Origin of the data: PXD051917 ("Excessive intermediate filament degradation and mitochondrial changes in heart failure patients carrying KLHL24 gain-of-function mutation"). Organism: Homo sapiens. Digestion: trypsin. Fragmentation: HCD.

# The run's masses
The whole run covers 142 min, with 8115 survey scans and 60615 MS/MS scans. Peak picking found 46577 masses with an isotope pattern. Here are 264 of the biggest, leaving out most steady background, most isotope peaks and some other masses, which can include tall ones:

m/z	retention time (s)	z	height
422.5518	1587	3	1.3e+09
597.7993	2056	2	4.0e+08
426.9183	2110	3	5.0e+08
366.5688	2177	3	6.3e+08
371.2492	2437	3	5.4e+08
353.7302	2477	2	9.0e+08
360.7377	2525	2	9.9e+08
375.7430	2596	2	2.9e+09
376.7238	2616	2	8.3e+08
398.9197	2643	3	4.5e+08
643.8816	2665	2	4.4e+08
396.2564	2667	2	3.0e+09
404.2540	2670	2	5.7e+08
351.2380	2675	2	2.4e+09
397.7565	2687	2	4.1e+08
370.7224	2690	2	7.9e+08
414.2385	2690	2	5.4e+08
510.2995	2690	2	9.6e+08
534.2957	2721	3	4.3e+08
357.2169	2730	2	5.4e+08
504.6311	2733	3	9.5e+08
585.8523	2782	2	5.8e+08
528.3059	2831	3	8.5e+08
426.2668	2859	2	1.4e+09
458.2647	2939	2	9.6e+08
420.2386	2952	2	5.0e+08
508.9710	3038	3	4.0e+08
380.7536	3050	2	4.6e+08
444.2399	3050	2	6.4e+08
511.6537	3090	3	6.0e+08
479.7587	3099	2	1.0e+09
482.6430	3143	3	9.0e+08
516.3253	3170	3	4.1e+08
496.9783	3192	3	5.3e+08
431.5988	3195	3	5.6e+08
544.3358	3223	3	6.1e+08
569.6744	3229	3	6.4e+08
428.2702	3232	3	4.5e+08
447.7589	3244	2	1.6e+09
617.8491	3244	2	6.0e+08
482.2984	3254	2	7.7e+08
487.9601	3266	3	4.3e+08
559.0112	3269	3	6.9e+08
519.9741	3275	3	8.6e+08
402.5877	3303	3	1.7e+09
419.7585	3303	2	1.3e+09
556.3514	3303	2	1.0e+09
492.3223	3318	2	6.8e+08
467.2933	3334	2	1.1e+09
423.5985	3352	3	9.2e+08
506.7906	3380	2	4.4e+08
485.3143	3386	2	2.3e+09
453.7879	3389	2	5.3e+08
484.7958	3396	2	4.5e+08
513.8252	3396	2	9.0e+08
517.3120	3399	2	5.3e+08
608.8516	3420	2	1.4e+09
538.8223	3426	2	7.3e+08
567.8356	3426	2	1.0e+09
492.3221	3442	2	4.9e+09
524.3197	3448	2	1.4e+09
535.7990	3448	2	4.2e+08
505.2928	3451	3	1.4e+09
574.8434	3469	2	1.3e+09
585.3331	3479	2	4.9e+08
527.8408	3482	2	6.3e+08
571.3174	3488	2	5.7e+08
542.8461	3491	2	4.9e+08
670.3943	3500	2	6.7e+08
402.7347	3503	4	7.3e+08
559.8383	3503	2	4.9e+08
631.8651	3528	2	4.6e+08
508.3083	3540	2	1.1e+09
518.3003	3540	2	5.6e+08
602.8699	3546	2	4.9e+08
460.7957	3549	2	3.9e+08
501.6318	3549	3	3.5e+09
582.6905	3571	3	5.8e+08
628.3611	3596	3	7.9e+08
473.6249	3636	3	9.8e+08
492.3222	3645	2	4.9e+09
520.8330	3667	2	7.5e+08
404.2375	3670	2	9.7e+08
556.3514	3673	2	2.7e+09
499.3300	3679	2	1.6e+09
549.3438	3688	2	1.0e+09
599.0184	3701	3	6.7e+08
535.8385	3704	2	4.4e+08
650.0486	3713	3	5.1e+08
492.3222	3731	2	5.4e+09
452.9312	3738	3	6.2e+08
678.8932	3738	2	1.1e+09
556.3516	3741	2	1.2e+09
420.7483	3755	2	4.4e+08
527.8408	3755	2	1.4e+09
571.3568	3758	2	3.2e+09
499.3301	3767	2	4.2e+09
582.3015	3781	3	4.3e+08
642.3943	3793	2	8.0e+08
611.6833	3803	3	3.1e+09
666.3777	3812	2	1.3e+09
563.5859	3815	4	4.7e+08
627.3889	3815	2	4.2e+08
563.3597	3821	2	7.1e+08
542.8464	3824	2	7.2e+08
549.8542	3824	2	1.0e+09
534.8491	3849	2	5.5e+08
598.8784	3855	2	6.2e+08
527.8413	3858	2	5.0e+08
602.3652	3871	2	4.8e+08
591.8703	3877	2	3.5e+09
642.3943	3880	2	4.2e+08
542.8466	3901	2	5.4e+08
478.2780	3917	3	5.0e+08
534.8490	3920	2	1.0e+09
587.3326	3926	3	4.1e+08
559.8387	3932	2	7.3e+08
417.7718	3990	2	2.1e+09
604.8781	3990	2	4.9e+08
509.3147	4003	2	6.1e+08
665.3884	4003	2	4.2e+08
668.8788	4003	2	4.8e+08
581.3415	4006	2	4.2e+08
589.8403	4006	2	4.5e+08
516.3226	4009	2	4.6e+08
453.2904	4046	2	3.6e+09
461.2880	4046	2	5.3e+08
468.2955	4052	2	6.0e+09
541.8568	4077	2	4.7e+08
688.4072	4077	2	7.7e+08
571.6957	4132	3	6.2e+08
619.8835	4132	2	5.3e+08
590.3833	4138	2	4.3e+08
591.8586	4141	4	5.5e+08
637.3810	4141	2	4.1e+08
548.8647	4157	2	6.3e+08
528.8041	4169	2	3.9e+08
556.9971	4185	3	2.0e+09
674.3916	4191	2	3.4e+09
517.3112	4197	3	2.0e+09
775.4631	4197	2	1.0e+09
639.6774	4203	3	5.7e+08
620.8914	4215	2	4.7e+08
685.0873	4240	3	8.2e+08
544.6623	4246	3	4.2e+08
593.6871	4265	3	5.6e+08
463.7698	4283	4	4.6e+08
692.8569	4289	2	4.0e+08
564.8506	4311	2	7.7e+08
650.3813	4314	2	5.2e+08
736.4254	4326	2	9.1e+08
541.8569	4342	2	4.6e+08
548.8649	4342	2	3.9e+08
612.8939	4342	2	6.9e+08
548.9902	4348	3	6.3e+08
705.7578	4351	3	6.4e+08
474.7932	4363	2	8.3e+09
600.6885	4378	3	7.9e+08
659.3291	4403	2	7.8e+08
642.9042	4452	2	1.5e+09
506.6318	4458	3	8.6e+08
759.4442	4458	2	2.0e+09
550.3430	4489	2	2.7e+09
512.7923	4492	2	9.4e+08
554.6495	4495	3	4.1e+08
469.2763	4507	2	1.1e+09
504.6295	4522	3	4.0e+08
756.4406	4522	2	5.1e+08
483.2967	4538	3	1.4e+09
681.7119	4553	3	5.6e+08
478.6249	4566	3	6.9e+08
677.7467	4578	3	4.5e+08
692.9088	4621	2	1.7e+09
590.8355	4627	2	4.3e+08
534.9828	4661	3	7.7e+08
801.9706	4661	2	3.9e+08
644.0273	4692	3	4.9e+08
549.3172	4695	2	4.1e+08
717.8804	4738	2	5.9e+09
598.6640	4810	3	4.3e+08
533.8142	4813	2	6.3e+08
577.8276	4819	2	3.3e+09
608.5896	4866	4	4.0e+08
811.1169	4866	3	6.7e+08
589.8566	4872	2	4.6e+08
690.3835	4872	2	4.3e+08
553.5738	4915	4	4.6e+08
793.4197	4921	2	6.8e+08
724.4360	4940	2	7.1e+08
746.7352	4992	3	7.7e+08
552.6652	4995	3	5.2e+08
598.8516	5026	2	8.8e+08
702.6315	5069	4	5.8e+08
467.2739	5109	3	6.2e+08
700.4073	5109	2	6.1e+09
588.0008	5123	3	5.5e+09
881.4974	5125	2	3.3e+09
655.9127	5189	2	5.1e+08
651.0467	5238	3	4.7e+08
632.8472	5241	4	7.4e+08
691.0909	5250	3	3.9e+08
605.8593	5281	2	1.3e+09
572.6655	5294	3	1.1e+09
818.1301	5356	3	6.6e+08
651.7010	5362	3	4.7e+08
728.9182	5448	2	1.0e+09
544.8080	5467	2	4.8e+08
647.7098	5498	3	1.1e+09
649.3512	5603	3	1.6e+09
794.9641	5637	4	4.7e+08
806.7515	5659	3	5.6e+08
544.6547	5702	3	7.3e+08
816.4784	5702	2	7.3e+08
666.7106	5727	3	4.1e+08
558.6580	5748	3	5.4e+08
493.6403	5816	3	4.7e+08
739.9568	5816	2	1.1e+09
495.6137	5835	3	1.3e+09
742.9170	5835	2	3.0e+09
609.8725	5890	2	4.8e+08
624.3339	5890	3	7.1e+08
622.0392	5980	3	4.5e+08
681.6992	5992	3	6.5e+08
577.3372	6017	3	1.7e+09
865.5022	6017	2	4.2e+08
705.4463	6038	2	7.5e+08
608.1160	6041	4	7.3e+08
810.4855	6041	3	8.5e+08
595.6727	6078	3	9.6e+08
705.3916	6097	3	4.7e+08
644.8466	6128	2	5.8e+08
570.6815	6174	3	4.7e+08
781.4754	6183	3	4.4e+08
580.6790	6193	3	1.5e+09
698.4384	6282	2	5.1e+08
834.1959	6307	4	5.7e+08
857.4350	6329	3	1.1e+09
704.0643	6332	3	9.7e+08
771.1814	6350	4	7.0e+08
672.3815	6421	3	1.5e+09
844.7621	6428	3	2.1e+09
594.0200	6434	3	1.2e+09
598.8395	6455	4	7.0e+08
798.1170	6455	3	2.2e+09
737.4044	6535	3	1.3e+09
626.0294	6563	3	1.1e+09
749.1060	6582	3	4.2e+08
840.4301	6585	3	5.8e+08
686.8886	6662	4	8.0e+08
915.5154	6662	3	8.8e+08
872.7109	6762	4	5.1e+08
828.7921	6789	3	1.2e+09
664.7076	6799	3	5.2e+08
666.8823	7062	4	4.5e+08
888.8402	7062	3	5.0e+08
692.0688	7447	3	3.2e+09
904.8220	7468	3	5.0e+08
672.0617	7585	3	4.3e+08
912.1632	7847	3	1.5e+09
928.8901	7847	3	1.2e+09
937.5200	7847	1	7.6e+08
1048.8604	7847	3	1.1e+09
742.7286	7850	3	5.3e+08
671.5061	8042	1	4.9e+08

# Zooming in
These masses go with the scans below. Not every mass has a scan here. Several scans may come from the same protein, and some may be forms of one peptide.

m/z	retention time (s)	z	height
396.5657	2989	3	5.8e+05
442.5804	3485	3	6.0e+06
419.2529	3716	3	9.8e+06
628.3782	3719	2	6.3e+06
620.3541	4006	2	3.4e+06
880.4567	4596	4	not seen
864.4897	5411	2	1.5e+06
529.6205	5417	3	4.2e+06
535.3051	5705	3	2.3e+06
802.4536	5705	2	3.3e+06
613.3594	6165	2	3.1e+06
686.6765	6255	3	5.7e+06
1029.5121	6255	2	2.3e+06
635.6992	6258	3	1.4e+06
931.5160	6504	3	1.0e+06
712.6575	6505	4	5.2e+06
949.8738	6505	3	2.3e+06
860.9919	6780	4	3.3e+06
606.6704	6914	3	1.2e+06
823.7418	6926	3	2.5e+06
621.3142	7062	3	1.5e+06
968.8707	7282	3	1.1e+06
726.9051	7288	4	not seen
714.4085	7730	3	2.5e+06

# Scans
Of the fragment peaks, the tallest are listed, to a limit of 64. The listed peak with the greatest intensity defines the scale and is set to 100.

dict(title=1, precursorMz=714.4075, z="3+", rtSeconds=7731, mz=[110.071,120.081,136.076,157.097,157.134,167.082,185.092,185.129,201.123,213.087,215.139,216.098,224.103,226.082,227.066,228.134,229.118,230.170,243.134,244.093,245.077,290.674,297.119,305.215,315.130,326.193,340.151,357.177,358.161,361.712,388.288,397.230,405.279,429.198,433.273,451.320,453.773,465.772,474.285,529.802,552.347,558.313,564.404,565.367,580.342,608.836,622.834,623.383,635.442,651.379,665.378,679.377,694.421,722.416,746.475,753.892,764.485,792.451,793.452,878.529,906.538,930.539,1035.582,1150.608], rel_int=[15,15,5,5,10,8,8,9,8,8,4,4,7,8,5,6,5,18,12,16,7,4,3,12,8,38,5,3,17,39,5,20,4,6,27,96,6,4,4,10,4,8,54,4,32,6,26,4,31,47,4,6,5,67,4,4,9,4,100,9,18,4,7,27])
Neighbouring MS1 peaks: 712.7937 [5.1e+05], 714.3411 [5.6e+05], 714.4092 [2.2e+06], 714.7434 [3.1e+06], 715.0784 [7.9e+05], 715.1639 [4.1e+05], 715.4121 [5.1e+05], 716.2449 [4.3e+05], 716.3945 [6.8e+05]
Peak assignments: 120.081: immonium F | 157.134: int(AL-CO) | 185.129: int(AL) | 201.123: int(DL-CO) | 215.139: int(LE-CO) | 216.098: int(NE-CO) | 226.082: int(NE-H2O) | 227.066: int(ED-H2O) | 228.134: int(LN) | 229.118: int(DL) | 243.134: int(LE) | 244.093: int(NE) | 245.077: int(ED) | 297.119: int(NEA-H2O) | 305.215: cleaved tag | 315.130: int(NEA) | 340.151: int(LED-H2O) | 357.177: int(LNE) | 358.161: int(LED) | 405.279: a1 | 429.198: int(ALED) | 433.273: b1 | 451.320: y1 | 552.347: a2 | 564.404: y2 | 580.342: b2 | 623.383: a3 | 635.442: y3 | 651.379: b3 | 694.421: a4 | 722.416: b4 | 746.475: y4-H2O | 764.485: y4 | 793.452: b5 | 878.529: y5 | 906.538: b6 | 1035.582: b7 | 1150.608: b8
Proposed peptide: [TMTpro]-QFAAALEDLNEAIK[TMTpro]
Probability: 99%
From: Protein TANC2 (TANC2, Q9HCD6)

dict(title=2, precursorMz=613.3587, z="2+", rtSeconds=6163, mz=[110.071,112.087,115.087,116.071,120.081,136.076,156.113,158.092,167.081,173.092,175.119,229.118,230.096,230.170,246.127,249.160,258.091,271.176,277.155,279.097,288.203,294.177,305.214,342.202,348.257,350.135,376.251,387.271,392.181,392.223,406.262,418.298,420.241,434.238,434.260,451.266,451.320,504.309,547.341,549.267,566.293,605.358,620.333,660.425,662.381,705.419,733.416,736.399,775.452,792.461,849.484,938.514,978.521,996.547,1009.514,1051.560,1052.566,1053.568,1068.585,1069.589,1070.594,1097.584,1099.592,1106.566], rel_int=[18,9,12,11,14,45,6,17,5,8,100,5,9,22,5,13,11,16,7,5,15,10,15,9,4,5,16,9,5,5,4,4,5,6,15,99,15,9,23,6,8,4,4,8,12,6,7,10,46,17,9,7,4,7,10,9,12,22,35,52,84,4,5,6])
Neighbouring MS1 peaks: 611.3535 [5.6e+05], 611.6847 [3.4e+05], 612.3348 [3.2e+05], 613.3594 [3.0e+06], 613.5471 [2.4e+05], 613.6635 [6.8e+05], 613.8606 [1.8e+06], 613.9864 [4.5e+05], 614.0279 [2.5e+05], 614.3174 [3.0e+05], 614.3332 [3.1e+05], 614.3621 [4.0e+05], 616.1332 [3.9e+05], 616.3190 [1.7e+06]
Peak assignments: 112.087: immonium R-NH3 | 136.076: immonium Y | 158.092: y1-NH3 | 175.119: y1 | 229.118: int(ID) | 249.160: int(YL-CO) | 271.176: y2-NH3 | 277.155: int(YL) | 279.097: int(DY) | 288.203: y2 | 305.214: cleaved tag | 342.202: int(LID) | 392.181: int(IDY) | 406.262: a1 | 434.238: y3-NH3 | 434.260: b1 | 451.266: y3 | 547.341: b2 | 549.267: y4-NH3 | 566.293: y4 | 660.425: b3 | 775.452: b4 | 792.461: y6 | 938.514: b5
Proposed peptide: [TMTpro]-ELIDYLR
Probability: 50%
Runners-up: [TMTpro]-EILDYLR (50%)
The sequence fits with Ile and with Leu.
From: Carbonic anhydrase 6 (CA6, P23280) (or a close relative)
Looks chimeric with: [TMTpro]-AQTGAPC[Carbamidomethyl]LSFDIVR (3+, m/z 613.66): 387.271: y3 | 504.309: b2 | 605.358: b3 | 662.381: b4 | 733.416: b5 | 736.399: y6 | 849.484: y7 | 1009.514: y8 | 1106.566: y9

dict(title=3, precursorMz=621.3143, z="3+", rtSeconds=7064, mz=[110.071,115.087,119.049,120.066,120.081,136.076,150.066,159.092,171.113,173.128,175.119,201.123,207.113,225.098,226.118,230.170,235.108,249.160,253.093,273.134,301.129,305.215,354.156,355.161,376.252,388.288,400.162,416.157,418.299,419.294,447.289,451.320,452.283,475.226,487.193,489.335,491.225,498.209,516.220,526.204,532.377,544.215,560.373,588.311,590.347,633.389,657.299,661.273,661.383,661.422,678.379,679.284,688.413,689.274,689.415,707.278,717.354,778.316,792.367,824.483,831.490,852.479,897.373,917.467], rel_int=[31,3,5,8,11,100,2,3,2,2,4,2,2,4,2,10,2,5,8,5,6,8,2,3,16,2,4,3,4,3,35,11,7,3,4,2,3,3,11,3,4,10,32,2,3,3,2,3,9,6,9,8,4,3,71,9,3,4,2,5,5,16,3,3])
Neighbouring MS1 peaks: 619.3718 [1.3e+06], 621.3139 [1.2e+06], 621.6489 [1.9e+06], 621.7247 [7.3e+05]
Peak assignments: 110.071: immonium H | 120.066: y1 | 120.081: immonium F | 136.076: immonium Y | 171.113: int(LG) | 207.113: int(SF-CO) | 225.098: int(DH-CO) | 235.108: int(SF) | 253.093: int(DH) | 273.134: int(HY-CO) | 301.129: int(HY) | 305.215: cleaved tag | 376.252: b1 | 400.162: int(FDH) | 416.157: int(DHY) | 419.294: a2 | 447.289: b2 | 487.193: int(SFDH) | 491.225: y4 | 532.377: a3 | 560.373: b3 | 661.422: a4 | 689.415: b4 | 824.483: a5 | 852.479: b5 | 897.373: y8
Proposed peptide: [TMTpro]-AALEYLGSFDHYAT
Probability: 99%
From: Receptor-type tyrosine-protein phosphatase delta (PTPRD, P23468) (or a close relative)

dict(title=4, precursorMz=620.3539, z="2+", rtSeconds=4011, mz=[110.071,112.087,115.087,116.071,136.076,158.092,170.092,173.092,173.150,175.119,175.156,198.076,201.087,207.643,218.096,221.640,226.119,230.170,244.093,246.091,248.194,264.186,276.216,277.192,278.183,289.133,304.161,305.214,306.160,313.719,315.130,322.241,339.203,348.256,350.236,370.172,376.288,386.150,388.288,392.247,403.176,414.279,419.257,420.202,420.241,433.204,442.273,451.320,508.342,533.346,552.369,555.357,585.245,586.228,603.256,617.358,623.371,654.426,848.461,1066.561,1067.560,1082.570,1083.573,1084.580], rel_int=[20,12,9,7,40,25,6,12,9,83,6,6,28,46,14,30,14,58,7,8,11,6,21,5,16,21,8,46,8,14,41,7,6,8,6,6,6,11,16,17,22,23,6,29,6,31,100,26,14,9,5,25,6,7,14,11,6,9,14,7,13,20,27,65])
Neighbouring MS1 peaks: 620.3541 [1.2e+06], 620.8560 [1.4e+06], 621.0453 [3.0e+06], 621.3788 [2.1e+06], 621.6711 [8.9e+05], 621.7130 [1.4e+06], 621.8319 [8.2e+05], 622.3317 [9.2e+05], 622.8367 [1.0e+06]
Peak assignments: 112.087: immonium R-NH3 | 136.076: immonium Y | 158.092: y1-NH3 | 175.119: y1 | 305.214: cleaved tag | 392.247: b1 | 617.358: b3 | 848.461: y7
Proposed peptide: [TMTpro]-SPQLTAYR
Probability: 85%
From: Protein TANC2 (TANC2, Q9HCD6)

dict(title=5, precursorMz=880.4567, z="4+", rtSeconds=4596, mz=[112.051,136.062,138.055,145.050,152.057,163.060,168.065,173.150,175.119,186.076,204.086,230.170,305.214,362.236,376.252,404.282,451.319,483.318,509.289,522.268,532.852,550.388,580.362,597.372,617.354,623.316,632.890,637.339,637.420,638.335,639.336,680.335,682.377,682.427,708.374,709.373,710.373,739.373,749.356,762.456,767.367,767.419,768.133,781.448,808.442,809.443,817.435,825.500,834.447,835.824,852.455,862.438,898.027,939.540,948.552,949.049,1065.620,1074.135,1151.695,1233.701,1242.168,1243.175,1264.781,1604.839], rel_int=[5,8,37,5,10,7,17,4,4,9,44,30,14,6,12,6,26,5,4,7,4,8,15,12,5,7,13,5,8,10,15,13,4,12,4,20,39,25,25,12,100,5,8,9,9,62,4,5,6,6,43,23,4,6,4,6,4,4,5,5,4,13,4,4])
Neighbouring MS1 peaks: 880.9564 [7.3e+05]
Peak assignments: 138.055: oxonium HexNAc fragment | 168.065: oxonium HexNAc-2H2O | 186.076: oxonium HexNAc-H2O | 204.086: oxonium HexNAc | 305.214: cleaved tag | 451.319: y1 | 483.318: b3 2+ | 532.852: b4 2+ | 550.388: y2 | 597.372: b5 2+ | 632.890: b6 2+ | 637.420: y3 | 682.427: b7 2+ | 768.133: Y0 3+ | 825.500: y5 | 835.824: Y1 3+ | 939.540: y6 | 1151.695: Y0 2+ | 1264.781: b6
Proposed peptide: [TMTpro]-K[TMTpro]VEVEAVN[Glycan:HexNAc2Hex5]STSVK[TMTpro]
Probability: 90%
From: Receptor-type tyrosine-protein phosphatase delta (PTPRD, P23468)

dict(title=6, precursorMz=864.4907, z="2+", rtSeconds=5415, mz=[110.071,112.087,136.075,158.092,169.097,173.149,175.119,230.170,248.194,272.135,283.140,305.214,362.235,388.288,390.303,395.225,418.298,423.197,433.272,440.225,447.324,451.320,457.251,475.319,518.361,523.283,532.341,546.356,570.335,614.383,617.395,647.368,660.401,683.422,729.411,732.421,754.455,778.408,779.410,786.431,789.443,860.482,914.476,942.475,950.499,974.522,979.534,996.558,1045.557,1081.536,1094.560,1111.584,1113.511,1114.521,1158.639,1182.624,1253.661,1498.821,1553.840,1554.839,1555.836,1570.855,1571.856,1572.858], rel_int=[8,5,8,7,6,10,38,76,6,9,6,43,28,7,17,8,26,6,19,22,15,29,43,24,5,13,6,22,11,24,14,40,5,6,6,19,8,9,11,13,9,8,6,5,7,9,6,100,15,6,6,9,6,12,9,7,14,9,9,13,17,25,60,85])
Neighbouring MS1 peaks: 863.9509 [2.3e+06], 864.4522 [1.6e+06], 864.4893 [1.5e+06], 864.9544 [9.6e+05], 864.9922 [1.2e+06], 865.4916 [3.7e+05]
Peak assignments: 112.087: immonium R-NH3 | 158.092: y1-NH3 | 169.097: int(PA) | 175.119: y1 | 272.135: y2-NH3 | 283.140: int(PAN) | 305.214: cleaved tag | 362.235: b1 | 440.225: y4-NH3 | 447.324: a2 | 457.251: y4 | 475.319: b2 | 518.361: a3 | 546.356: b3 | 570.335: y5 | 617.395: b4 | 683.422: y6 | 732.421: b5 | 754.455: y7 | 789.443: b6 | 860.482: b7 | 974.522: b8 | 979.534: y10-NH3 | 996.558: y10 | 1045.557: b9 | 1094.560: y11-NH3 | 1111.584: y11 | 1158.639: b10 | 1182.624: y12 | 1253.661: y13
Proposed peptide: [TMTpro]-GIAADGANALLPANR
Probability: 99%
From: RNA polymerase II-associated protein 3 (RPAP3, Q9H6T3)
Looks chimeric with: [TMTpro]-LNDMYGDYK[TMTpro] (2+, m/z 863.95): 451.320: y1 | 532.341: b2 | 614.383: y2 | 647.368: b3 | 729.411: y3 | 778.408: b4 | 786.431: y4

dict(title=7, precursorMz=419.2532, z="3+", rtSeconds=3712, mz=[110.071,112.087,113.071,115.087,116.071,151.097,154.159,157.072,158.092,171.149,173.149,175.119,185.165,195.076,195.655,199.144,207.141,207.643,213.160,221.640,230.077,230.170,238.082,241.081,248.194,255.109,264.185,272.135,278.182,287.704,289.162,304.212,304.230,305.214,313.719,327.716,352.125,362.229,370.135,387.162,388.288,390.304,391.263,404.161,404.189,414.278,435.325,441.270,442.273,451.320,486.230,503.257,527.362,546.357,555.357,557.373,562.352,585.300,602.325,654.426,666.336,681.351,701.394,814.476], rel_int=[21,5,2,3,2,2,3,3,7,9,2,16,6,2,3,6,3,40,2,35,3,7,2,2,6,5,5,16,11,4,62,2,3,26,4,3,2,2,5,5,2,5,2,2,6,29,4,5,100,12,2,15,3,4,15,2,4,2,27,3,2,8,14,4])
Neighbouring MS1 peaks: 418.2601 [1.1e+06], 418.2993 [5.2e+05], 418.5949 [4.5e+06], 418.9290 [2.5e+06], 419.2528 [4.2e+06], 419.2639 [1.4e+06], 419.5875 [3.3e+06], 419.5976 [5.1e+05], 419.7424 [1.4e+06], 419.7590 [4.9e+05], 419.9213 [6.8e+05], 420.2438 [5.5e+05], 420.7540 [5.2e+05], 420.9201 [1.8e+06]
Peak assignments: 110.071: immonium H | 112.087: immonium R-NH3 | 158.092: y1-NH3 | 171.149: int(VV-CO) | 175.119: y1 | 185.165: int(LV-CO) | 199.144: int(VV) | 213.160: int(LV) | 221.640: b1 2+ | 230.077: int(DN) | 272.135: y2-NH3 | 278.182: b2 2+ | 289.162: y2 | 305.214: cleaved tag | 327.716: b3 2+ | 387.162: y3-NH3 | 404.189: y3 | 414.278: a1 | 442.273: b1 | 486.230: y4-NH3 | 503.257: y4 | 527.362: a2 | 555.357: b2 | 585.300: y5-NH3 | 602.325: y5 | 654.426: b3 | 701.394: y6 | 814.476: y7
Proposed peptide: [TMTpro]-HLVVVDNR
Probability: 99%
From: H(+)/Cl(-) exchange transporter 7 (CLCN7, P51798)

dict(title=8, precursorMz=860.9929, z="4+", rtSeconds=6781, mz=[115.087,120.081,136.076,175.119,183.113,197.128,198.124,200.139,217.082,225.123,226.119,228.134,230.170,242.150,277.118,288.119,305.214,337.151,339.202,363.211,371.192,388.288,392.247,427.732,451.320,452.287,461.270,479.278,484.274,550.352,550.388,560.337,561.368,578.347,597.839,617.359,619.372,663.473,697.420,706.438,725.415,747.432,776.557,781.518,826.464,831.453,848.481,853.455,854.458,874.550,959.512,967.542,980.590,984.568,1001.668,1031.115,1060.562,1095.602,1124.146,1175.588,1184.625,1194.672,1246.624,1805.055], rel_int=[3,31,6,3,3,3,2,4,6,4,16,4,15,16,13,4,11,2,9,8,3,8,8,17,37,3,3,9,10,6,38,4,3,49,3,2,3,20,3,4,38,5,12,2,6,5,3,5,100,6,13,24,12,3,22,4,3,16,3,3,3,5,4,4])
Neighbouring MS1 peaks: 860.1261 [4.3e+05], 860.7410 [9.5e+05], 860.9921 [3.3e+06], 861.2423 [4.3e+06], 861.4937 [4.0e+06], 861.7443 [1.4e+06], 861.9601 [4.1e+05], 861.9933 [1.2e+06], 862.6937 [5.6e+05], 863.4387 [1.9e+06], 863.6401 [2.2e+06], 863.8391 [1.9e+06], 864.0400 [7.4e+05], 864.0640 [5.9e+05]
Peak assignments: 120.081: immonium F | 198.124: int(QP-CO) | 200.139: int(QV-CO) | 217.082: int(DT) | 226.119: int(QP) | 228.134: int(QV) | 242.150: int(LQ) | 277.118: int(FE) | 288.119: int(ADT) | 305.214: cleaved tag | 339.202: int(PQL) | 371.192: int(ELQ) | 392.247: b1 | 451.320: y1 | 452.287: int(PQLI) | 461.270: b2-H2O | 479.278: b2 | 550.352: a3 | 550.388: y2 | 560.337: b3-H2O | 561.368: int(K[TMTpro]Q) | 578.347: b3 | 619.372: int(GEK[TMTpro]) | 663.473: y3 | 697.420: a4 | 725.415: b4 | 747.432: int(GEK[TMTpro]Q) | 776.557: y4 | 781.518: y8 2+ | 826.464: a5 | 831.453: int(PDGEK[TMTpro]) | 854.458: b5 | 874.550: y10 2+ | 959.512: int(PDGEK[TMTpro]Q) | 967.542: b6 | 980.590: y12 2+ | 1001.668: y6 | 1031.115: y13 2+ | 1095.602: b7 | 1124.146: y15 2+ | 1194.672: b8
Proposed peptide: [TMTpro]-SSVFELQVADTPDGEK[TMTpro]QPQLIVK[TMTpro]
Probability: 99%
From: Protocadherin-7 (PCDH7, O60245)

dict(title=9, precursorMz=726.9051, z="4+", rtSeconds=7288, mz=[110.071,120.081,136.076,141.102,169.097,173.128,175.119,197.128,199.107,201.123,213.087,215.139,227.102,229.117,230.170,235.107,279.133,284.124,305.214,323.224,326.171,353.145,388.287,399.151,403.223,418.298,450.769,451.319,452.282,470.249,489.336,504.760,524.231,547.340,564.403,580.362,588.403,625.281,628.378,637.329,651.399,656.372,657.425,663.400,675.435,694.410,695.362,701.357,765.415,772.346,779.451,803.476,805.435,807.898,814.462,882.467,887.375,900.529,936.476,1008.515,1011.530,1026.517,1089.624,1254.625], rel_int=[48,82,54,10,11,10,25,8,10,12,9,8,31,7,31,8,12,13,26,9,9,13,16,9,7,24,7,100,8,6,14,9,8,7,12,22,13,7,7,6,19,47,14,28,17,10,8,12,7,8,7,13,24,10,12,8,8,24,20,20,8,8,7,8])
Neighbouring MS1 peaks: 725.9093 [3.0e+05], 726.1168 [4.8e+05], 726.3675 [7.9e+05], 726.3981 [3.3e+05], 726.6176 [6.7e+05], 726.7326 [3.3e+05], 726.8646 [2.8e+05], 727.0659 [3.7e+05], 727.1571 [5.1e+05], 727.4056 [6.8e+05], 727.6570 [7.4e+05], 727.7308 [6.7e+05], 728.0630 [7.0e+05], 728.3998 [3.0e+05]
Peak assignments: 305.214: cleaved tag | 451.319: y1 | 564.403: y2 | 805.435: b5 | 936.476: b6 | 1089.624: y7
Proposed peptide: [TMTpro]-TNLDGMITVQLPEVPANENIK[TMTpro]
Probability: 90%
From: Receptor-type tyrosine-protein phosphatase delta (PTPRD, P23468)
Looks chimeric with: [TMTpro]-FGFPEGSVELYAEK[TMTpro] (3+, m/z 727.73): 580.362: y2 | 651.399: y3 | 656.372: b3 | 814.462: y4 | 882.467: b5 | 1026.517: b7 | 1254.625: b9

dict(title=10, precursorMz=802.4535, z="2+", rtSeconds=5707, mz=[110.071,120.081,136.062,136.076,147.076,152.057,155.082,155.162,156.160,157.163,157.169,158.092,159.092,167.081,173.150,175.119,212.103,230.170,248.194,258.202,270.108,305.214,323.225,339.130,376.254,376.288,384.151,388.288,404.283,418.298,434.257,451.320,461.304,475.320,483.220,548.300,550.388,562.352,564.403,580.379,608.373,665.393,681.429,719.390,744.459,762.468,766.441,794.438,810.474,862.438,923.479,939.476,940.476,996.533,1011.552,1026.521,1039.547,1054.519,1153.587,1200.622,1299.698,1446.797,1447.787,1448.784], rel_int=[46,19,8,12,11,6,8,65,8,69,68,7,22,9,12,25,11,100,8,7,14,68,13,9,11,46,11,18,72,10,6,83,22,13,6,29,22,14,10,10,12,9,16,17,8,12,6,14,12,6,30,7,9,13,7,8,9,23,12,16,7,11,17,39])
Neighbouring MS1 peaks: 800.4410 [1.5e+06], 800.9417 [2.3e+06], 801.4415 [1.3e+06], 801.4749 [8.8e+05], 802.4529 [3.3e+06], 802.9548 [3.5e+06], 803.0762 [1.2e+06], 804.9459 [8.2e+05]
Peak assignments: 120.081: immonium F | 305.214: cleaved tag | 376.288: a1 | 404.283: b1 | 451.320: y1 | 461.304: b2 | 550.388: y2 | 580.379: a3 | 608.373: b3 | 665.393: b4 | 681.429: y3 | 766.441: a5 | 794.438: b5 | 810.474: y4 | 923.479: b6 | 996.533: y6 | 1026.521: a7 | 1054.519: b7 | 1153.587: b8 | 1200.622: y8
Proposed peptide: [TMTpro]-VGFGEEMVK[TMTpro]
Probability: 99%
From: Receptor-type tyrosine-protein phosphatase delta (PTPRD, P23468)

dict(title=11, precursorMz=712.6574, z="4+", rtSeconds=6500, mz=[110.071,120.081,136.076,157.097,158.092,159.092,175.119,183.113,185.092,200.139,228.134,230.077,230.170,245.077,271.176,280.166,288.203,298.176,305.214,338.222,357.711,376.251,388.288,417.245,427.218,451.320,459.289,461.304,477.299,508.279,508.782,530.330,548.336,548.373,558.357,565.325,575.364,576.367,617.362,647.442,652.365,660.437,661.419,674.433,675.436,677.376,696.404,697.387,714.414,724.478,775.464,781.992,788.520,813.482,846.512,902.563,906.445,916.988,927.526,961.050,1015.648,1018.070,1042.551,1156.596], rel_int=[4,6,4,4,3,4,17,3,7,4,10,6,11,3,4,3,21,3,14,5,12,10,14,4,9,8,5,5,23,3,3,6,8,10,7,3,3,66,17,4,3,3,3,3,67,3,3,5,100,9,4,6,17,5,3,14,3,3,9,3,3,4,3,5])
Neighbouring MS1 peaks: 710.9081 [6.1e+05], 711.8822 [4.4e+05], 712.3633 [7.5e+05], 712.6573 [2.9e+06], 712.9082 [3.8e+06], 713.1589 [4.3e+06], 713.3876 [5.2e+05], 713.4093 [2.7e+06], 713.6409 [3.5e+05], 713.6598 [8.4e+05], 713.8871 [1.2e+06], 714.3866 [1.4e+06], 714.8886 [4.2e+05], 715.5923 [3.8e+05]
Peak assignments: 157.097: int(PS-CO) | 158.092: y1-NH3 | 175.119: y1 | 185.092: int(PS) | 200.139: int(LN-CO) | 228.134: int(LN) | 230.077: int(ND) | 245.077: int(DE) | 271.176: y2-NH3 | 280.166: int(PSI-H2O) | 288.203: y2 | 298.176: int(PSI) | 305.214: cleaved tag | 357.711: y6 2+ | 376.251: b1 | 417.245: y3 | 427.218: int(PSIE) | 459.289: b2-H2O | 477.299: b2 | 530.330: y4 | 548.336: int(K[TMTpro]D) | 548.373: a3 | 558.357: b3-H2O | 576.367: b3 | 617.362: y5 | 647.442: a4 | 660.437: int(NIK[TMTpro]) | 661.419: int(IK[TMTpro]D) | 675.436: b4 | 677.376: int(K[TMTpro]DE) | 696.404: y6-H2O | 697.387: y6-NH3 | 714.414: y6 | 724.478: b8 2+ | 775.464: int(NIK[TMTpro]D) | 781.992: b9 2+ | 788.520: b5 | 813.482: y7 | 846.512: b10 2+ | 902.563: b6 | 916.988: y13 2+ | 927.526: y8 | 961.050: b12 2+ | 1015.648: b7 | 1018.070: b13 2+ | 1042.551: y9 | 1156.596: y10
Proposed peptide: [TMTpro]-ATVVLNIK[TMTpro]DENDNVPSIEIR
Probability: 99%
From: Protocadherin-7 (PCDH7, O60245)

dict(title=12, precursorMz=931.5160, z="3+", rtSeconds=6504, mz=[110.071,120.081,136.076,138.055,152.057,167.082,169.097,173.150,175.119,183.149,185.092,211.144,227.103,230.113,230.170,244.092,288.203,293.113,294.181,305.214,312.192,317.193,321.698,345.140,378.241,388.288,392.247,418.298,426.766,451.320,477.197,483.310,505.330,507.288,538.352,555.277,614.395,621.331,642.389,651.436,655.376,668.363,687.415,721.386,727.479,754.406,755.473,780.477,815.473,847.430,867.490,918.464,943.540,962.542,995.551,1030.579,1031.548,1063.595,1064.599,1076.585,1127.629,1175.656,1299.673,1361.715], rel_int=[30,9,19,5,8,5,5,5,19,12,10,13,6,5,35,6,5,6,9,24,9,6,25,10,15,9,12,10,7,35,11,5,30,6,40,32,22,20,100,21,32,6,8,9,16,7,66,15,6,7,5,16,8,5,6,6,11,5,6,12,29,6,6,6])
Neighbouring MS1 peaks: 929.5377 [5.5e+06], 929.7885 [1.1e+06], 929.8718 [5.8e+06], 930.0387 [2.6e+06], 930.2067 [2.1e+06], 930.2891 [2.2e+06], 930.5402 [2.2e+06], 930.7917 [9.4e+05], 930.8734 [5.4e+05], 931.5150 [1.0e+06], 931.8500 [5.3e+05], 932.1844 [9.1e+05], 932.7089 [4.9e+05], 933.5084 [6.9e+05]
Peak assignments: 110.071: immonium H | 136.076: immonium Y | 167.082: int(PS-H2O) | 183.149: int(IP-CO) | 185.092: int(PS) | 211.144: int(IP) | 230.113: int(TQ) | 244.092: int(QD) | 293.113: int(YE) | 294.181: int(PLT-H2O) | 305.214: cleaved tag | 312.192: int(PLT) | 321.698: b3 2+ | 345.140: int(TQD) | 378.241: b4 2+ | 392.247: b1 | 426.766: b5 2+ | 451.320: y1 | 477.197: int(PSYE) | 483.310: b6 2+ | 505.330: b2 | 538.352: y2 | 555.277: int(PLTQD) | 614.395: a3 | 642.389: b3 | 651.436: y3 | 655.376: b9 2+ | 668.363: int(PLTQDI) | 727.479: a4 | 755.473: b4 | 780.477: y4 | 943.540: y5 | 1030.579: y6 | 1127.629: y7 | 1299.673: y9
Proposed peptide: [TMTpro]-SLHIPLTQDIAGDPSYEISK[TMTpro]
Probability: 99%
From: Protocadherin-7 (PCDH7, O60245)

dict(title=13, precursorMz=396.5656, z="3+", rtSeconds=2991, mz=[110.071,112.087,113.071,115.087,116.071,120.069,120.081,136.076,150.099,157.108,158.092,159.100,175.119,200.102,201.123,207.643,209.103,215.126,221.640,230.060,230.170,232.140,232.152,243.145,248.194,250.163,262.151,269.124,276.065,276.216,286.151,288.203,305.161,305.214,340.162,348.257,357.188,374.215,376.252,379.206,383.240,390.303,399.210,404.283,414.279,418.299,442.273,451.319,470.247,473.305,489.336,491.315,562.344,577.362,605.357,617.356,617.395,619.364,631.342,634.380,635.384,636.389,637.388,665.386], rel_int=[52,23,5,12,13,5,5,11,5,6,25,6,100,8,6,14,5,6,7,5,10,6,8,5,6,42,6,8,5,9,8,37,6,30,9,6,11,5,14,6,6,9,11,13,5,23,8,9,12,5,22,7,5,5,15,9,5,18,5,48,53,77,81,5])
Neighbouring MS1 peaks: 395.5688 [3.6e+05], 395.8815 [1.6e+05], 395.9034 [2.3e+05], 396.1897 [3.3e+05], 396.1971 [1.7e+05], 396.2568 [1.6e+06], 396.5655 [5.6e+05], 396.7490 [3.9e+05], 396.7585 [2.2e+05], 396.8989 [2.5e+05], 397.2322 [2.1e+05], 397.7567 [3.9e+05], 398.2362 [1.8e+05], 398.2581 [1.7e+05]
Peak assignments: 110.071: immonium H | 112.087: immonium R-NH3 | 157.108: y1-H2O | 158.092: y1-NH3 | 175.119: y1 | 262.151: y2 | 305.214: cleaved tag | 399.210: y3 | 404.283: b1 | 470.247: y4 | 473.305: b2-H2O | 491.315: b2 | 577.362: a3 | 605.357: b3
Proposed peptide: [TMTpro]-VSNIAHSR
Probability: 99%
From: PWWP domain-containing protein 2A (PWWP2A, Q96N64)

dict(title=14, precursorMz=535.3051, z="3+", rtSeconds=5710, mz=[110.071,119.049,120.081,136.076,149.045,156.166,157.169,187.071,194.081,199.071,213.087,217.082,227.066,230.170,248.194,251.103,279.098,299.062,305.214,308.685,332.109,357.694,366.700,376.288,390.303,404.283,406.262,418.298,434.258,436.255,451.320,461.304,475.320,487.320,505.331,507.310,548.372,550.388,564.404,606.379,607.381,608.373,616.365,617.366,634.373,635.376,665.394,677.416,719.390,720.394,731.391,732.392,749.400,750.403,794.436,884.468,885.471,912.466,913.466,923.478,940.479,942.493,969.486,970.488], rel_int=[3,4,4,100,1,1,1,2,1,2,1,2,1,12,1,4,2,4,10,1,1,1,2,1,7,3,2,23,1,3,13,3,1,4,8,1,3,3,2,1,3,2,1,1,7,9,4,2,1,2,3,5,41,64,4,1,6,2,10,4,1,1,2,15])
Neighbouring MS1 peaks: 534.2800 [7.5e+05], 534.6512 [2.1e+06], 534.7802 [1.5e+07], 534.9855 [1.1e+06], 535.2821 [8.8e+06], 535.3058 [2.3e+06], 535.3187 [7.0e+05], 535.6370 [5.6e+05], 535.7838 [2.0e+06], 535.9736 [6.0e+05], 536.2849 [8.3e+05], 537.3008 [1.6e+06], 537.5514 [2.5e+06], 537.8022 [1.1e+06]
Same neutral mass as scan 10, in a different charge state and at about the same time. The peaks in common include that scan's b1, b2, b3, b4, b5, b6, y1 and y2.
Peak assignments: 120.081: immonium F | 305.214: cleaved tag | 376.288: a1 | 404.283: b1 | 451.320: y1 | 461.304: b2 | 550.388: y2 | 608.373: b3 | 665.394: b4 | 794.436: b5 | 923.478: b6
Proposed peptide: [TMTpro]-VGFGEEMVK[TMTpro]
Probability: 90%
From: Receptor-type tyrosine-protein phosphatase delta (PTPRD, P23468)

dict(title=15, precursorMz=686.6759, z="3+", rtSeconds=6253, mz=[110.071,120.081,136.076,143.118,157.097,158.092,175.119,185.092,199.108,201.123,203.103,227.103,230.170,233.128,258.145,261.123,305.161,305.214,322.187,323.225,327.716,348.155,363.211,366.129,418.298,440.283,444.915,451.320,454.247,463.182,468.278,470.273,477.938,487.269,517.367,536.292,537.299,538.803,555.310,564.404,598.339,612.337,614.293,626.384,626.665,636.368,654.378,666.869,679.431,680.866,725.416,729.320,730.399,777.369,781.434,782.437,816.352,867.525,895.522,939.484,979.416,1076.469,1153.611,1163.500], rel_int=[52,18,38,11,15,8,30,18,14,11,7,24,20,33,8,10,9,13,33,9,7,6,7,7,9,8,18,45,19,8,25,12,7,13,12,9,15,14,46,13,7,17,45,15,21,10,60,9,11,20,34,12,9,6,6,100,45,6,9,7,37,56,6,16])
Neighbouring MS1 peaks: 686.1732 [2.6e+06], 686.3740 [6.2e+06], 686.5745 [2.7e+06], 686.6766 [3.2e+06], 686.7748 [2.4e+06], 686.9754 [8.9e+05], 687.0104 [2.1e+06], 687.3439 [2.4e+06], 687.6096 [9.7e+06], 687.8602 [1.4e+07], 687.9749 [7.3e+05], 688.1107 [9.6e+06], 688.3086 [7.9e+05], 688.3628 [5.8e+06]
Peak assignments: 120.081: immonium F | 136.076: immonium Y | 157.097: int(SP-CO) | 158.092: y1-NH3 | 175.119: y1 | 185.092: int(SP) | 201.123: int(LS) | 233.128: int(PY-CO) | 258.145: int(SVA) | 261.123: int(PY) | 305.161: y2-NH3 | 305.214: cleaved tag | 322.187: y2 | 348.155: int(SPY) | 366.129: int(YSD) | 440.283: a1 | 463.182: int(PYSD) | 468.278: b1 | 537.299: b2-H2O | 555.310: b2 | 614.293: y4 | 626.384: a3 | 636.368: b3-H2O | 654.378: b3 | 725.416: b4 | 729.320: y5 | 782.437: b5 | 816.352: y6 | 867.525: a6 | 895.522: b6 | 979.416: y7 | 1076.469: y8 | 1163.500: y9
Proposed peptide: [TMTpro]-YSVAGLSPYSDYEFR
Probability: 99%
From: Receptor-type tyrosine-protein phosphatase delta (PTPRD, P23468)

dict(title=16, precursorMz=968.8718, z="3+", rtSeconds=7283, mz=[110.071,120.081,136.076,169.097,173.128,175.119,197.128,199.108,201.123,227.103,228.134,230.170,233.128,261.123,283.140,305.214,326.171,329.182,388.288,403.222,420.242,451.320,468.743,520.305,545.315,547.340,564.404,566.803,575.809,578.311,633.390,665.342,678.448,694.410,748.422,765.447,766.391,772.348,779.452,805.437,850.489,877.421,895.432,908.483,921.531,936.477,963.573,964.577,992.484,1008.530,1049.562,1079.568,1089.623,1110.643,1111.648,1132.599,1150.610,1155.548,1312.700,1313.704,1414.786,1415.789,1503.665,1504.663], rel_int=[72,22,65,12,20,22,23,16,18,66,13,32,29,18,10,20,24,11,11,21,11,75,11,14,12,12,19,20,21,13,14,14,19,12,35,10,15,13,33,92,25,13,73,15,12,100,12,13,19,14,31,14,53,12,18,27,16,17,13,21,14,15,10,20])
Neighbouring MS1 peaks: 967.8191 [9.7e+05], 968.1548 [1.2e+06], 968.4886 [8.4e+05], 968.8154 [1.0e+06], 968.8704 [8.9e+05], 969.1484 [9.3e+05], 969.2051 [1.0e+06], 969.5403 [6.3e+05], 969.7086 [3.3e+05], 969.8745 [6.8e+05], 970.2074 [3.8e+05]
Same neutral mass as scan 9, at another charge and at about the same time. Recurring here: scan 9's b5, b6, y1, y2 and y7.
Peak assignments: 283.140: int(PAN) | 305.214: cleaved tag | 326.171: int(PEV) | 329.182: int(TVQ) | 451.320: y1 | 520.305: b2 | 545.315: y7 2+ | 564.404: y2 | 633.390: b3 | 678.448: y3 | 748.422: b4 | 805.437: b5 | 908.483: a6 | 921.531: y5 | 936.477: b6 | 1049.562: b7 | 1089.623: y7 | 1132.599: b8-H2O | 1150.610: b8 | 1414.786: y10 | 1415.789: y10 iso1
Proposed peptide: [TMTpro]-TNLDGMITVQLPEVPANENIK[TMTpro]
Probability: 99%
From: Receptor-type tyrosine-protein phosphatase delta (PTPRD, P23468)

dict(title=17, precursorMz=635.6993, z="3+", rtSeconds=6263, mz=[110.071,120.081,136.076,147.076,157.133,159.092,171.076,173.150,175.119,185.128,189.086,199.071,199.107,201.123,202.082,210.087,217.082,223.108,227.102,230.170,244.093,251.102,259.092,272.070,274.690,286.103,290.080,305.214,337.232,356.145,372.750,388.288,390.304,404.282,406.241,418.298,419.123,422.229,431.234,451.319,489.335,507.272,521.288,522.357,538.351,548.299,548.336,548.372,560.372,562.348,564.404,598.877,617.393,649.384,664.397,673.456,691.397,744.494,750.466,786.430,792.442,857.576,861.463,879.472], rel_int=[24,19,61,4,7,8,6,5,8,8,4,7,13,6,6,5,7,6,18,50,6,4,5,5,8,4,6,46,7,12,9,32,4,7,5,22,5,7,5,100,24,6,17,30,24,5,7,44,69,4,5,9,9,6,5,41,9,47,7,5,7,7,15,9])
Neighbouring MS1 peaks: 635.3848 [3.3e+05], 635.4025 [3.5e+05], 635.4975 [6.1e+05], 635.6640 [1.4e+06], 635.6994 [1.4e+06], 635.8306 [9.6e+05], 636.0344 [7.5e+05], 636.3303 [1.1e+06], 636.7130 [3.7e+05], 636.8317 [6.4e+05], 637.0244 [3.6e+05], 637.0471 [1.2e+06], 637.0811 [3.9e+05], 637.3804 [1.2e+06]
Peak assignments: 136.076: immonium Y | 305.214: cleaved tag | 451.319: y1 | 521.288: b2 | 522.357: y2 | 691.397: b4 | 750.466: y4 | 792.442: b5 | 861.463: b6-H2O | 879.472: b6
Proposed peptide: [TMTpro]-TDLGTSYLDIAK[TMTpro]
Probability: 99%
From: Integrator complex subunit 6-like (INTS6L, Q5JSJ4)

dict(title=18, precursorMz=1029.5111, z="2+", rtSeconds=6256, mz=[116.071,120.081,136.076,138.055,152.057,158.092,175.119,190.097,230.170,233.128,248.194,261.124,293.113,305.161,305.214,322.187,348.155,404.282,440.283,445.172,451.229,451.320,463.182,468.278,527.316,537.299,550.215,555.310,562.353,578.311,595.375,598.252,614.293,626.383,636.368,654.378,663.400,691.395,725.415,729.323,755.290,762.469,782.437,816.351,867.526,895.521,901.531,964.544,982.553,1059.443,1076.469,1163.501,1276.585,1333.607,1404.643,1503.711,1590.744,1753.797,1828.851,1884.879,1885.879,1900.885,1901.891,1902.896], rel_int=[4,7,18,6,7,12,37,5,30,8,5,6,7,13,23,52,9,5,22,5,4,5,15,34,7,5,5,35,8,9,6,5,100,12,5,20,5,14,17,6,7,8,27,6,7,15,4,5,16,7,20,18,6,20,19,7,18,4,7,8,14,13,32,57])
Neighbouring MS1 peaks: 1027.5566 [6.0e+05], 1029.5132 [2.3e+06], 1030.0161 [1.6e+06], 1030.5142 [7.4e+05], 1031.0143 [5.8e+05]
Same neutral mass as scan 15, at another charge and at about the same time. The peaks in common include scan 15's b6, y1, y2, y4, y5, y6, y8 and y9.
Peak assignments: 120.081: immonium F | 136.076: immonium Y | 158.092: y1-NH3 | 175.119: y1 | 233.128: int(PY-CO) | 261.124: int(PY) | 293.113: int(YE) | 305.161: y2-NH3 | 305.214: cleaved tag | 322.187: y2 | 348.155: int(SPY) | 440.283: a1 | 451.229: y3 | 463.182: int(PYSD) | 468.278: b1 | 527.316: a2 | 537.299: b2-H2O | 555.310: b2 | 614.293: y4 | 626.383: a3 | 636.368: b3-H2O | 654.378: b3 | 725.415: b4 | 729.323: y5 | 755.290: int(PYSDYE) | 782.437: b5 | 816.351: y6 | 867.526: a6 | 895.521: b6 | 964.544: b7-H2O | 982.553: b7 | 1059.443: y8-NH3 | 1076.469: y8 | 1163.501: y9 | 1276.585: y10 | 1333.607: y11 | 1404.643: y12 | 1503.711: y13 | 1590.744: y14
Proposed peptide: [TMTpro]-YSVAGLSPYSDYEFR
Probability: 99%
From: Receptor-type tyrosine-protein phosphatase delta (PTPRD, P23468)

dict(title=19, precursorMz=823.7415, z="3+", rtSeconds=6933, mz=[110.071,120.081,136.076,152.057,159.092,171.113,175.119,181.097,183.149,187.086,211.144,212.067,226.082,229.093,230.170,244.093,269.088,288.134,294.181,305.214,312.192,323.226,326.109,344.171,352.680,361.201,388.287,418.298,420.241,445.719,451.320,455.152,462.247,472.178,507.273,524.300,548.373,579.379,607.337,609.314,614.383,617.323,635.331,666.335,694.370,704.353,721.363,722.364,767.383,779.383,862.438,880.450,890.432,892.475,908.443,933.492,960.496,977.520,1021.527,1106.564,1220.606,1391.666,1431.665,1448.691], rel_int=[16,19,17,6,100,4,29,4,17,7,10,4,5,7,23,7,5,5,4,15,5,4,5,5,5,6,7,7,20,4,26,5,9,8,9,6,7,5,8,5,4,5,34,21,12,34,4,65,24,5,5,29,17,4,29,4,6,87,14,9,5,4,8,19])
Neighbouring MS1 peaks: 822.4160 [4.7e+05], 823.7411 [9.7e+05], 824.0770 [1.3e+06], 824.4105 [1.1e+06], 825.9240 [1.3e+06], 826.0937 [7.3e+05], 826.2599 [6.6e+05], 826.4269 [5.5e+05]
Peak assignments: 120.081: immonium F | 159.092: immonium W | 171.113: int(IG) | 175.119: y1 | 183.149: int(PL-CO) | 211.144: int(PL) | 226.082: int(NE-H2O) | 229.093: int(NN) | 244.093: int(NE) | 288.134: int(TW) | 294.181: int(PLT-H2O) | 305.214: cleaved tag | 312.192: int(PLT) | 344.171: y2-NH3 | 361.201: y2 | 420.241: b1 | 462.247: y3 | 507.273: b2 | 607.337: a3 | 609.314: y4 | 617.323: b3-H2O | 635.331: b3 | 666.335: y5 | 694.370: a4 | 704.353: b4-H2O | 722.364: b4 | 767.383: y6 | 880.450: a5 | 890.432: b5-H2O | 908.443: b5 | 960.496: y8-NH3 | 977.520: y8 | 1021.527: b6 | 1106.564: y9 | 1220.606: y10 | 1391.666: y12 | 1431.665: y13-NH3 | 1448.691: y13
Proposed peptide: [TMTpro]-DSQSWIGGNNEPLTGFTWR
Probability: 99%
From: Atlastin-2 (ATL2, Q8NHH9)

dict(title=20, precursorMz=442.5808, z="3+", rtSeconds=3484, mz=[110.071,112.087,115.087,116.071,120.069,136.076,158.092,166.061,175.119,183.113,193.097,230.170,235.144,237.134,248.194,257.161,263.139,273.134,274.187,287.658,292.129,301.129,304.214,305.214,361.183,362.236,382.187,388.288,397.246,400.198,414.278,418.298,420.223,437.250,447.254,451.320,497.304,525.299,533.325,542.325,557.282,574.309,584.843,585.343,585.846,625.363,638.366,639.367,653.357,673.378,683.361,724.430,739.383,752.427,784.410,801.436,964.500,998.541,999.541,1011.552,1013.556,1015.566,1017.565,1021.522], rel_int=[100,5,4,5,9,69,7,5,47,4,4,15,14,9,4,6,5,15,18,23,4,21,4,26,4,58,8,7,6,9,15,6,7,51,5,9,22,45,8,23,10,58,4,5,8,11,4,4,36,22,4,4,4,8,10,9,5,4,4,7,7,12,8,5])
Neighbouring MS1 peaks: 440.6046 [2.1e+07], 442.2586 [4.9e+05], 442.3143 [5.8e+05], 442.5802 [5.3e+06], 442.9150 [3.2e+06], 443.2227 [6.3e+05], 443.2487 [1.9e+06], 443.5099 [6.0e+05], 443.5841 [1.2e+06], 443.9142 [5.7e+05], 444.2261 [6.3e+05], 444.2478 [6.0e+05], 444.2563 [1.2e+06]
Peak assignments: 110.071: immonium H | 112.087: immonium R-NH3 | 136.076: immonium Y | 158.092: y1-NH3 | 175.119: y1 | 235.144: int(YV-CO) | 237.134: int(VH) | 257.161: y2-NH3 | 263.139: int(YV) | 273.134: int(HY-CO) | 274.187: y2 | 287.658: y4 2+ | 292.129: int(YQ) | 301.129: int(HY) | 305.214: cleaved tag | 362.236: b1 | 400.198: int(VHY) | 420.223: y3-NH3 | 437.250: y3 | 497.304: a2 | 525.299: b2 | 557.282: y4-NH3 | 574.309: y4 | 625.363: a3 | 653.357: b3 | 673.378: y5 | 724.430: a4 | 752.427: b4 | 784.410: y6-NH3 | 801.436: y6 | 964.500: y7
Proposed peptide: [TMTpro]-GYQVHYVR
Probability: 99%
From: Receptor-type tyrosine-protein phosphatase delta (PTPRD, P23468) (or a close relative)

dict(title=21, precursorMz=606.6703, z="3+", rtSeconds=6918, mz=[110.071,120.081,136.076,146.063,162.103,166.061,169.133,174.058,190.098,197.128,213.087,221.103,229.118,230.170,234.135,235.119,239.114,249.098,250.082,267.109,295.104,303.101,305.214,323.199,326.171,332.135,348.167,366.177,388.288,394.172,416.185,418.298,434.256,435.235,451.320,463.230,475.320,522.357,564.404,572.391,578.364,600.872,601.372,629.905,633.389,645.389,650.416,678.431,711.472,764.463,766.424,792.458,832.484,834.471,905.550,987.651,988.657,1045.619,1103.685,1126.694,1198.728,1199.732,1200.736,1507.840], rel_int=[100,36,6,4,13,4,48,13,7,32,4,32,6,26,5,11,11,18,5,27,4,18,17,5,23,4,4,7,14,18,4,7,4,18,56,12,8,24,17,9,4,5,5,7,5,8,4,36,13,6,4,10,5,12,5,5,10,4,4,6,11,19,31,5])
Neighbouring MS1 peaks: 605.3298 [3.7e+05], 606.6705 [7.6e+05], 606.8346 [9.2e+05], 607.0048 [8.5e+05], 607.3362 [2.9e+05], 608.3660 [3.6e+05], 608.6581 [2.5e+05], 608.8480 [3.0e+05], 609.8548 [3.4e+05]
Peak assignments: 120.081: immonium F | 305.214: cleaved tag | 418.298: b1 | 451.320: y1 | 475.320: b2 | 522.357: y2 | 578.364: a3 | 633.389: y3-H2O | 766.424: y4 | 834.471: b5
Proposed peptide: [TMTpro]-LGMIDAFDEAK[TMTpro]
Probability: 99%
From: Serpin B8 (SERPINB8, P50452)

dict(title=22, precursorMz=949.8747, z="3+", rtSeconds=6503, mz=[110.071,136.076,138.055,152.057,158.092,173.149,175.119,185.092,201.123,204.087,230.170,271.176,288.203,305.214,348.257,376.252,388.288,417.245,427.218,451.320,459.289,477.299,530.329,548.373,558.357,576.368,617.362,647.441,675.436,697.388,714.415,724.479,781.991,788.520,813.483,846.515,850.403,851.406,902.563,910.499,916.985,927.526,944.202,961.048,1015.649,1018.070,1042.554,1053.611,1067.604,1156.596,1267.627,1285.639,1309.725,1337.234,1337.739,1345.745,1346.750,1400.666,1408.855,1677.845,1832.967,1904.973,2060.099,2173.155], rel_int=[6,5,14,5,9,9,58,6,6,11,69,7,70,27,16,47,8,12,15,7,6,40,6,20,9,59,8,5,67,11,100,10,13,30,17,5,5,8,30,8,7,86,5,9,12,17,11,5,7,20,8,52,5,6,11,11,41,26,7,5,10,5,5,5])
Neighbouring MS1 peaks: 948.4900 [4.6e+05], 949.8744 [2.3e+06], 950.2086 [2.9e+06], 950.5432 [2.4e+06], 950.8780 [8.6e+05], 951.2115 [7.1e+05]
The same neutral mass as scan 11, in a different charge state and at about the same time. Shared peaks include that scan's y4, y5, y6, y7, y8, y9, y10 and y13 2+.
Peak assignments: 158.092: y1-NH3 | 175.119: y1 | 185.092: int(PS) | 201.123: int(TV) | 271.176: y2-NH3 | 288.203: y2 | 305.214: cleaved tag | 348.257: a1 | 376.252: b1 | 417.245: y3 | 427.218: int(PSIE) | 459.289: b2-H2O | 477.299: b2 | 530.329: y4 | 548.373: a3 | 558.357: b3-H2O | 576.368: b3 | 617.362: y5 | 647.441: a4 | 675.436: b4 | 697.388: y6-NH3 | 714.415: y6 | 724.479: b8 2+ | 781.991: b9 2+ | 788.520: b5 | 813.483: y7 | 846.515: b10 2+ | 902.563: b6 | 910.499: y8-NH3 | 916.985: y13 2+ | 927.526: y8 | 944.202: p-NH3 3+ | 961.048: b12 2+ | 1015.649: b7 | 1018.070: b13 2+ | 1042.554: y9 | 1067.604: b14 2+ | 1156.596: y10 | 1267.627: y11-H2O | 1285.639: y11 | 1400.666: y12 | 1832.967: y13 | 2060.099: y15
Proposed peptide: [TMTpro]-ATVVLNIK[TMTpro]DENDNVPSIEIR
Probability: 99%
From: Protocadherin-7 (PCDH7, O60245)

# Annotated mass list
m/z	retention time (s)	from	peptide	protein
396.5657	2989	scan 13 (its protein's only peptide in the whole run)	[TMTpro]-VSNIAHSR	PWWP2A (rests on one peptide)
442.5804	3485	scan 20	[TMTpro]-GYQVHYVR	PTPRD (or a close relative)
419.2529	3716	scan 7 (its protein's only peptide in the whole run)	[TMTpro]-HLVVVDNR	CLCN7 (rests on one peptide)
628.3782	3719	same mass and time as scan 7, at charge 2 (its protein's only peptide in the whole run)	[TMTpro]-HLVVVDNR	CLCN7 (rests on one peptide)
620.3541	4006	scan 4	[TMTpro]-SPQLTAYR	TANC2
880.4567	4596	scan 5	[TMTpro]-K[TMTpro]VEVEAVN[Glycan:HexNAc2Hex5]STSVK[TMTpro]	PTPRD
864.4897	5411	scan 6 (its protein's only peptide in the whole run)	[TMTpro]-GIAADGANALLPANR	RPAP3 (rests on one peptide)
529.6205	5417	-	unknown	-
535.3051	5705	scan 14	[TMTpro]-VGFGEEMVK[TMTpro]	PTPRD
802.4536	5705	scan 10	[TMTpro]-VGFGEEMVK[TMTpro]	PTPRD
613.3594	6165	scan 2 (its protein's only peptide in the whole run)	[TMTpro]-ELIDYLR (I or L uncertain)	CA6 (or a close relative) (rests on one peptide)
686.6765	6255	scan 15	[TMTpro]-YSVAGLSPYSDYEFR	PTPRD
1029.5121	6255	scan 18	[TMTpro]-YSVAGLSPYSDYEFR	PTPRD
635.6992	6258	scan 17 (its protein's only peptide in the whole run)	[TMTpro]-TDLGTSYLDIAK[TMTpro]	INTS6L (rests on one peptide)
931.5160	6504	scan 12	[TMTpro]-SLHIPLTQDIAGDPSYEISK[TMTpro]	PCDH7
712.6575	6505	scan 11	[TMTpro]-ATVVLNIK[TMTpro]DENDNVPSIEIR	PCDH7
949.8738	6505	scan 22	[TMTpro]-ATVVLNIK[TMTpro]DENDNVPSIEIR	PCDH7
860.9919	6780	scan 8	[TMTpro]-SSVFELQVADTPDGEK[TMTpro]QPQLIVK[TMTpro]	PCDH7
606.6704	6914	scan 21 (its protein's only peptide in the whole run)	[TMTpro]-LGMIDAFDEAK[TMTpro]	SERPINB8 (rests on one peptide)
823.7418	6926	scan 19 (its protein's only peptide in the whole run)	[TMTpro]-DSQSWIGGNNEPLTGFTWR	ATL2 (rests on one peptide)
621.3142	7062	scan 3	[TMTpro]-AALEYLGSFDHYAT	PTPRD (or a close relative)
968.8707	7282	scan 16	[TMTpro]-TNLDGMITVQLPEVPANENIK[TMTpro]	PTPRD
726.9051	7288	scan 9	[TMTpro]-TNLDGMITVQLPEVPANENIK[TMTpro]	PTPRD
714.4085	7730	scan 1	[TMTpro]-QFAAALEDLNEAIK[TMTpro]	TANC2

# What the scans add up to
- Scans 1 and 4: 2 peptides of Protein TANC2 (TANC2, Q9HCD6). These scans cover residues 482-489 and 1340-1353 of its 1990 residues.
- Scans 3, 5, 9, 10, 14, 15, 16, 18 and 20: 6 peptides of Receptor-type tyrosine-protein phosphatase delta (PTPRD, P23468). These scans cover residues 378-392, 717-729, 746-753, 901-909, 1118-1138 and 1899-1912 of its 1912 residues. 2 of the peptides could also come from a close relative.
- Scans 8, 11, 12 and 22: 3 peptides of Protocadherin-7 (PCDH7, O60245). These scans cover residues 241-263, 399-418 and 856-875 of its 1069 residues.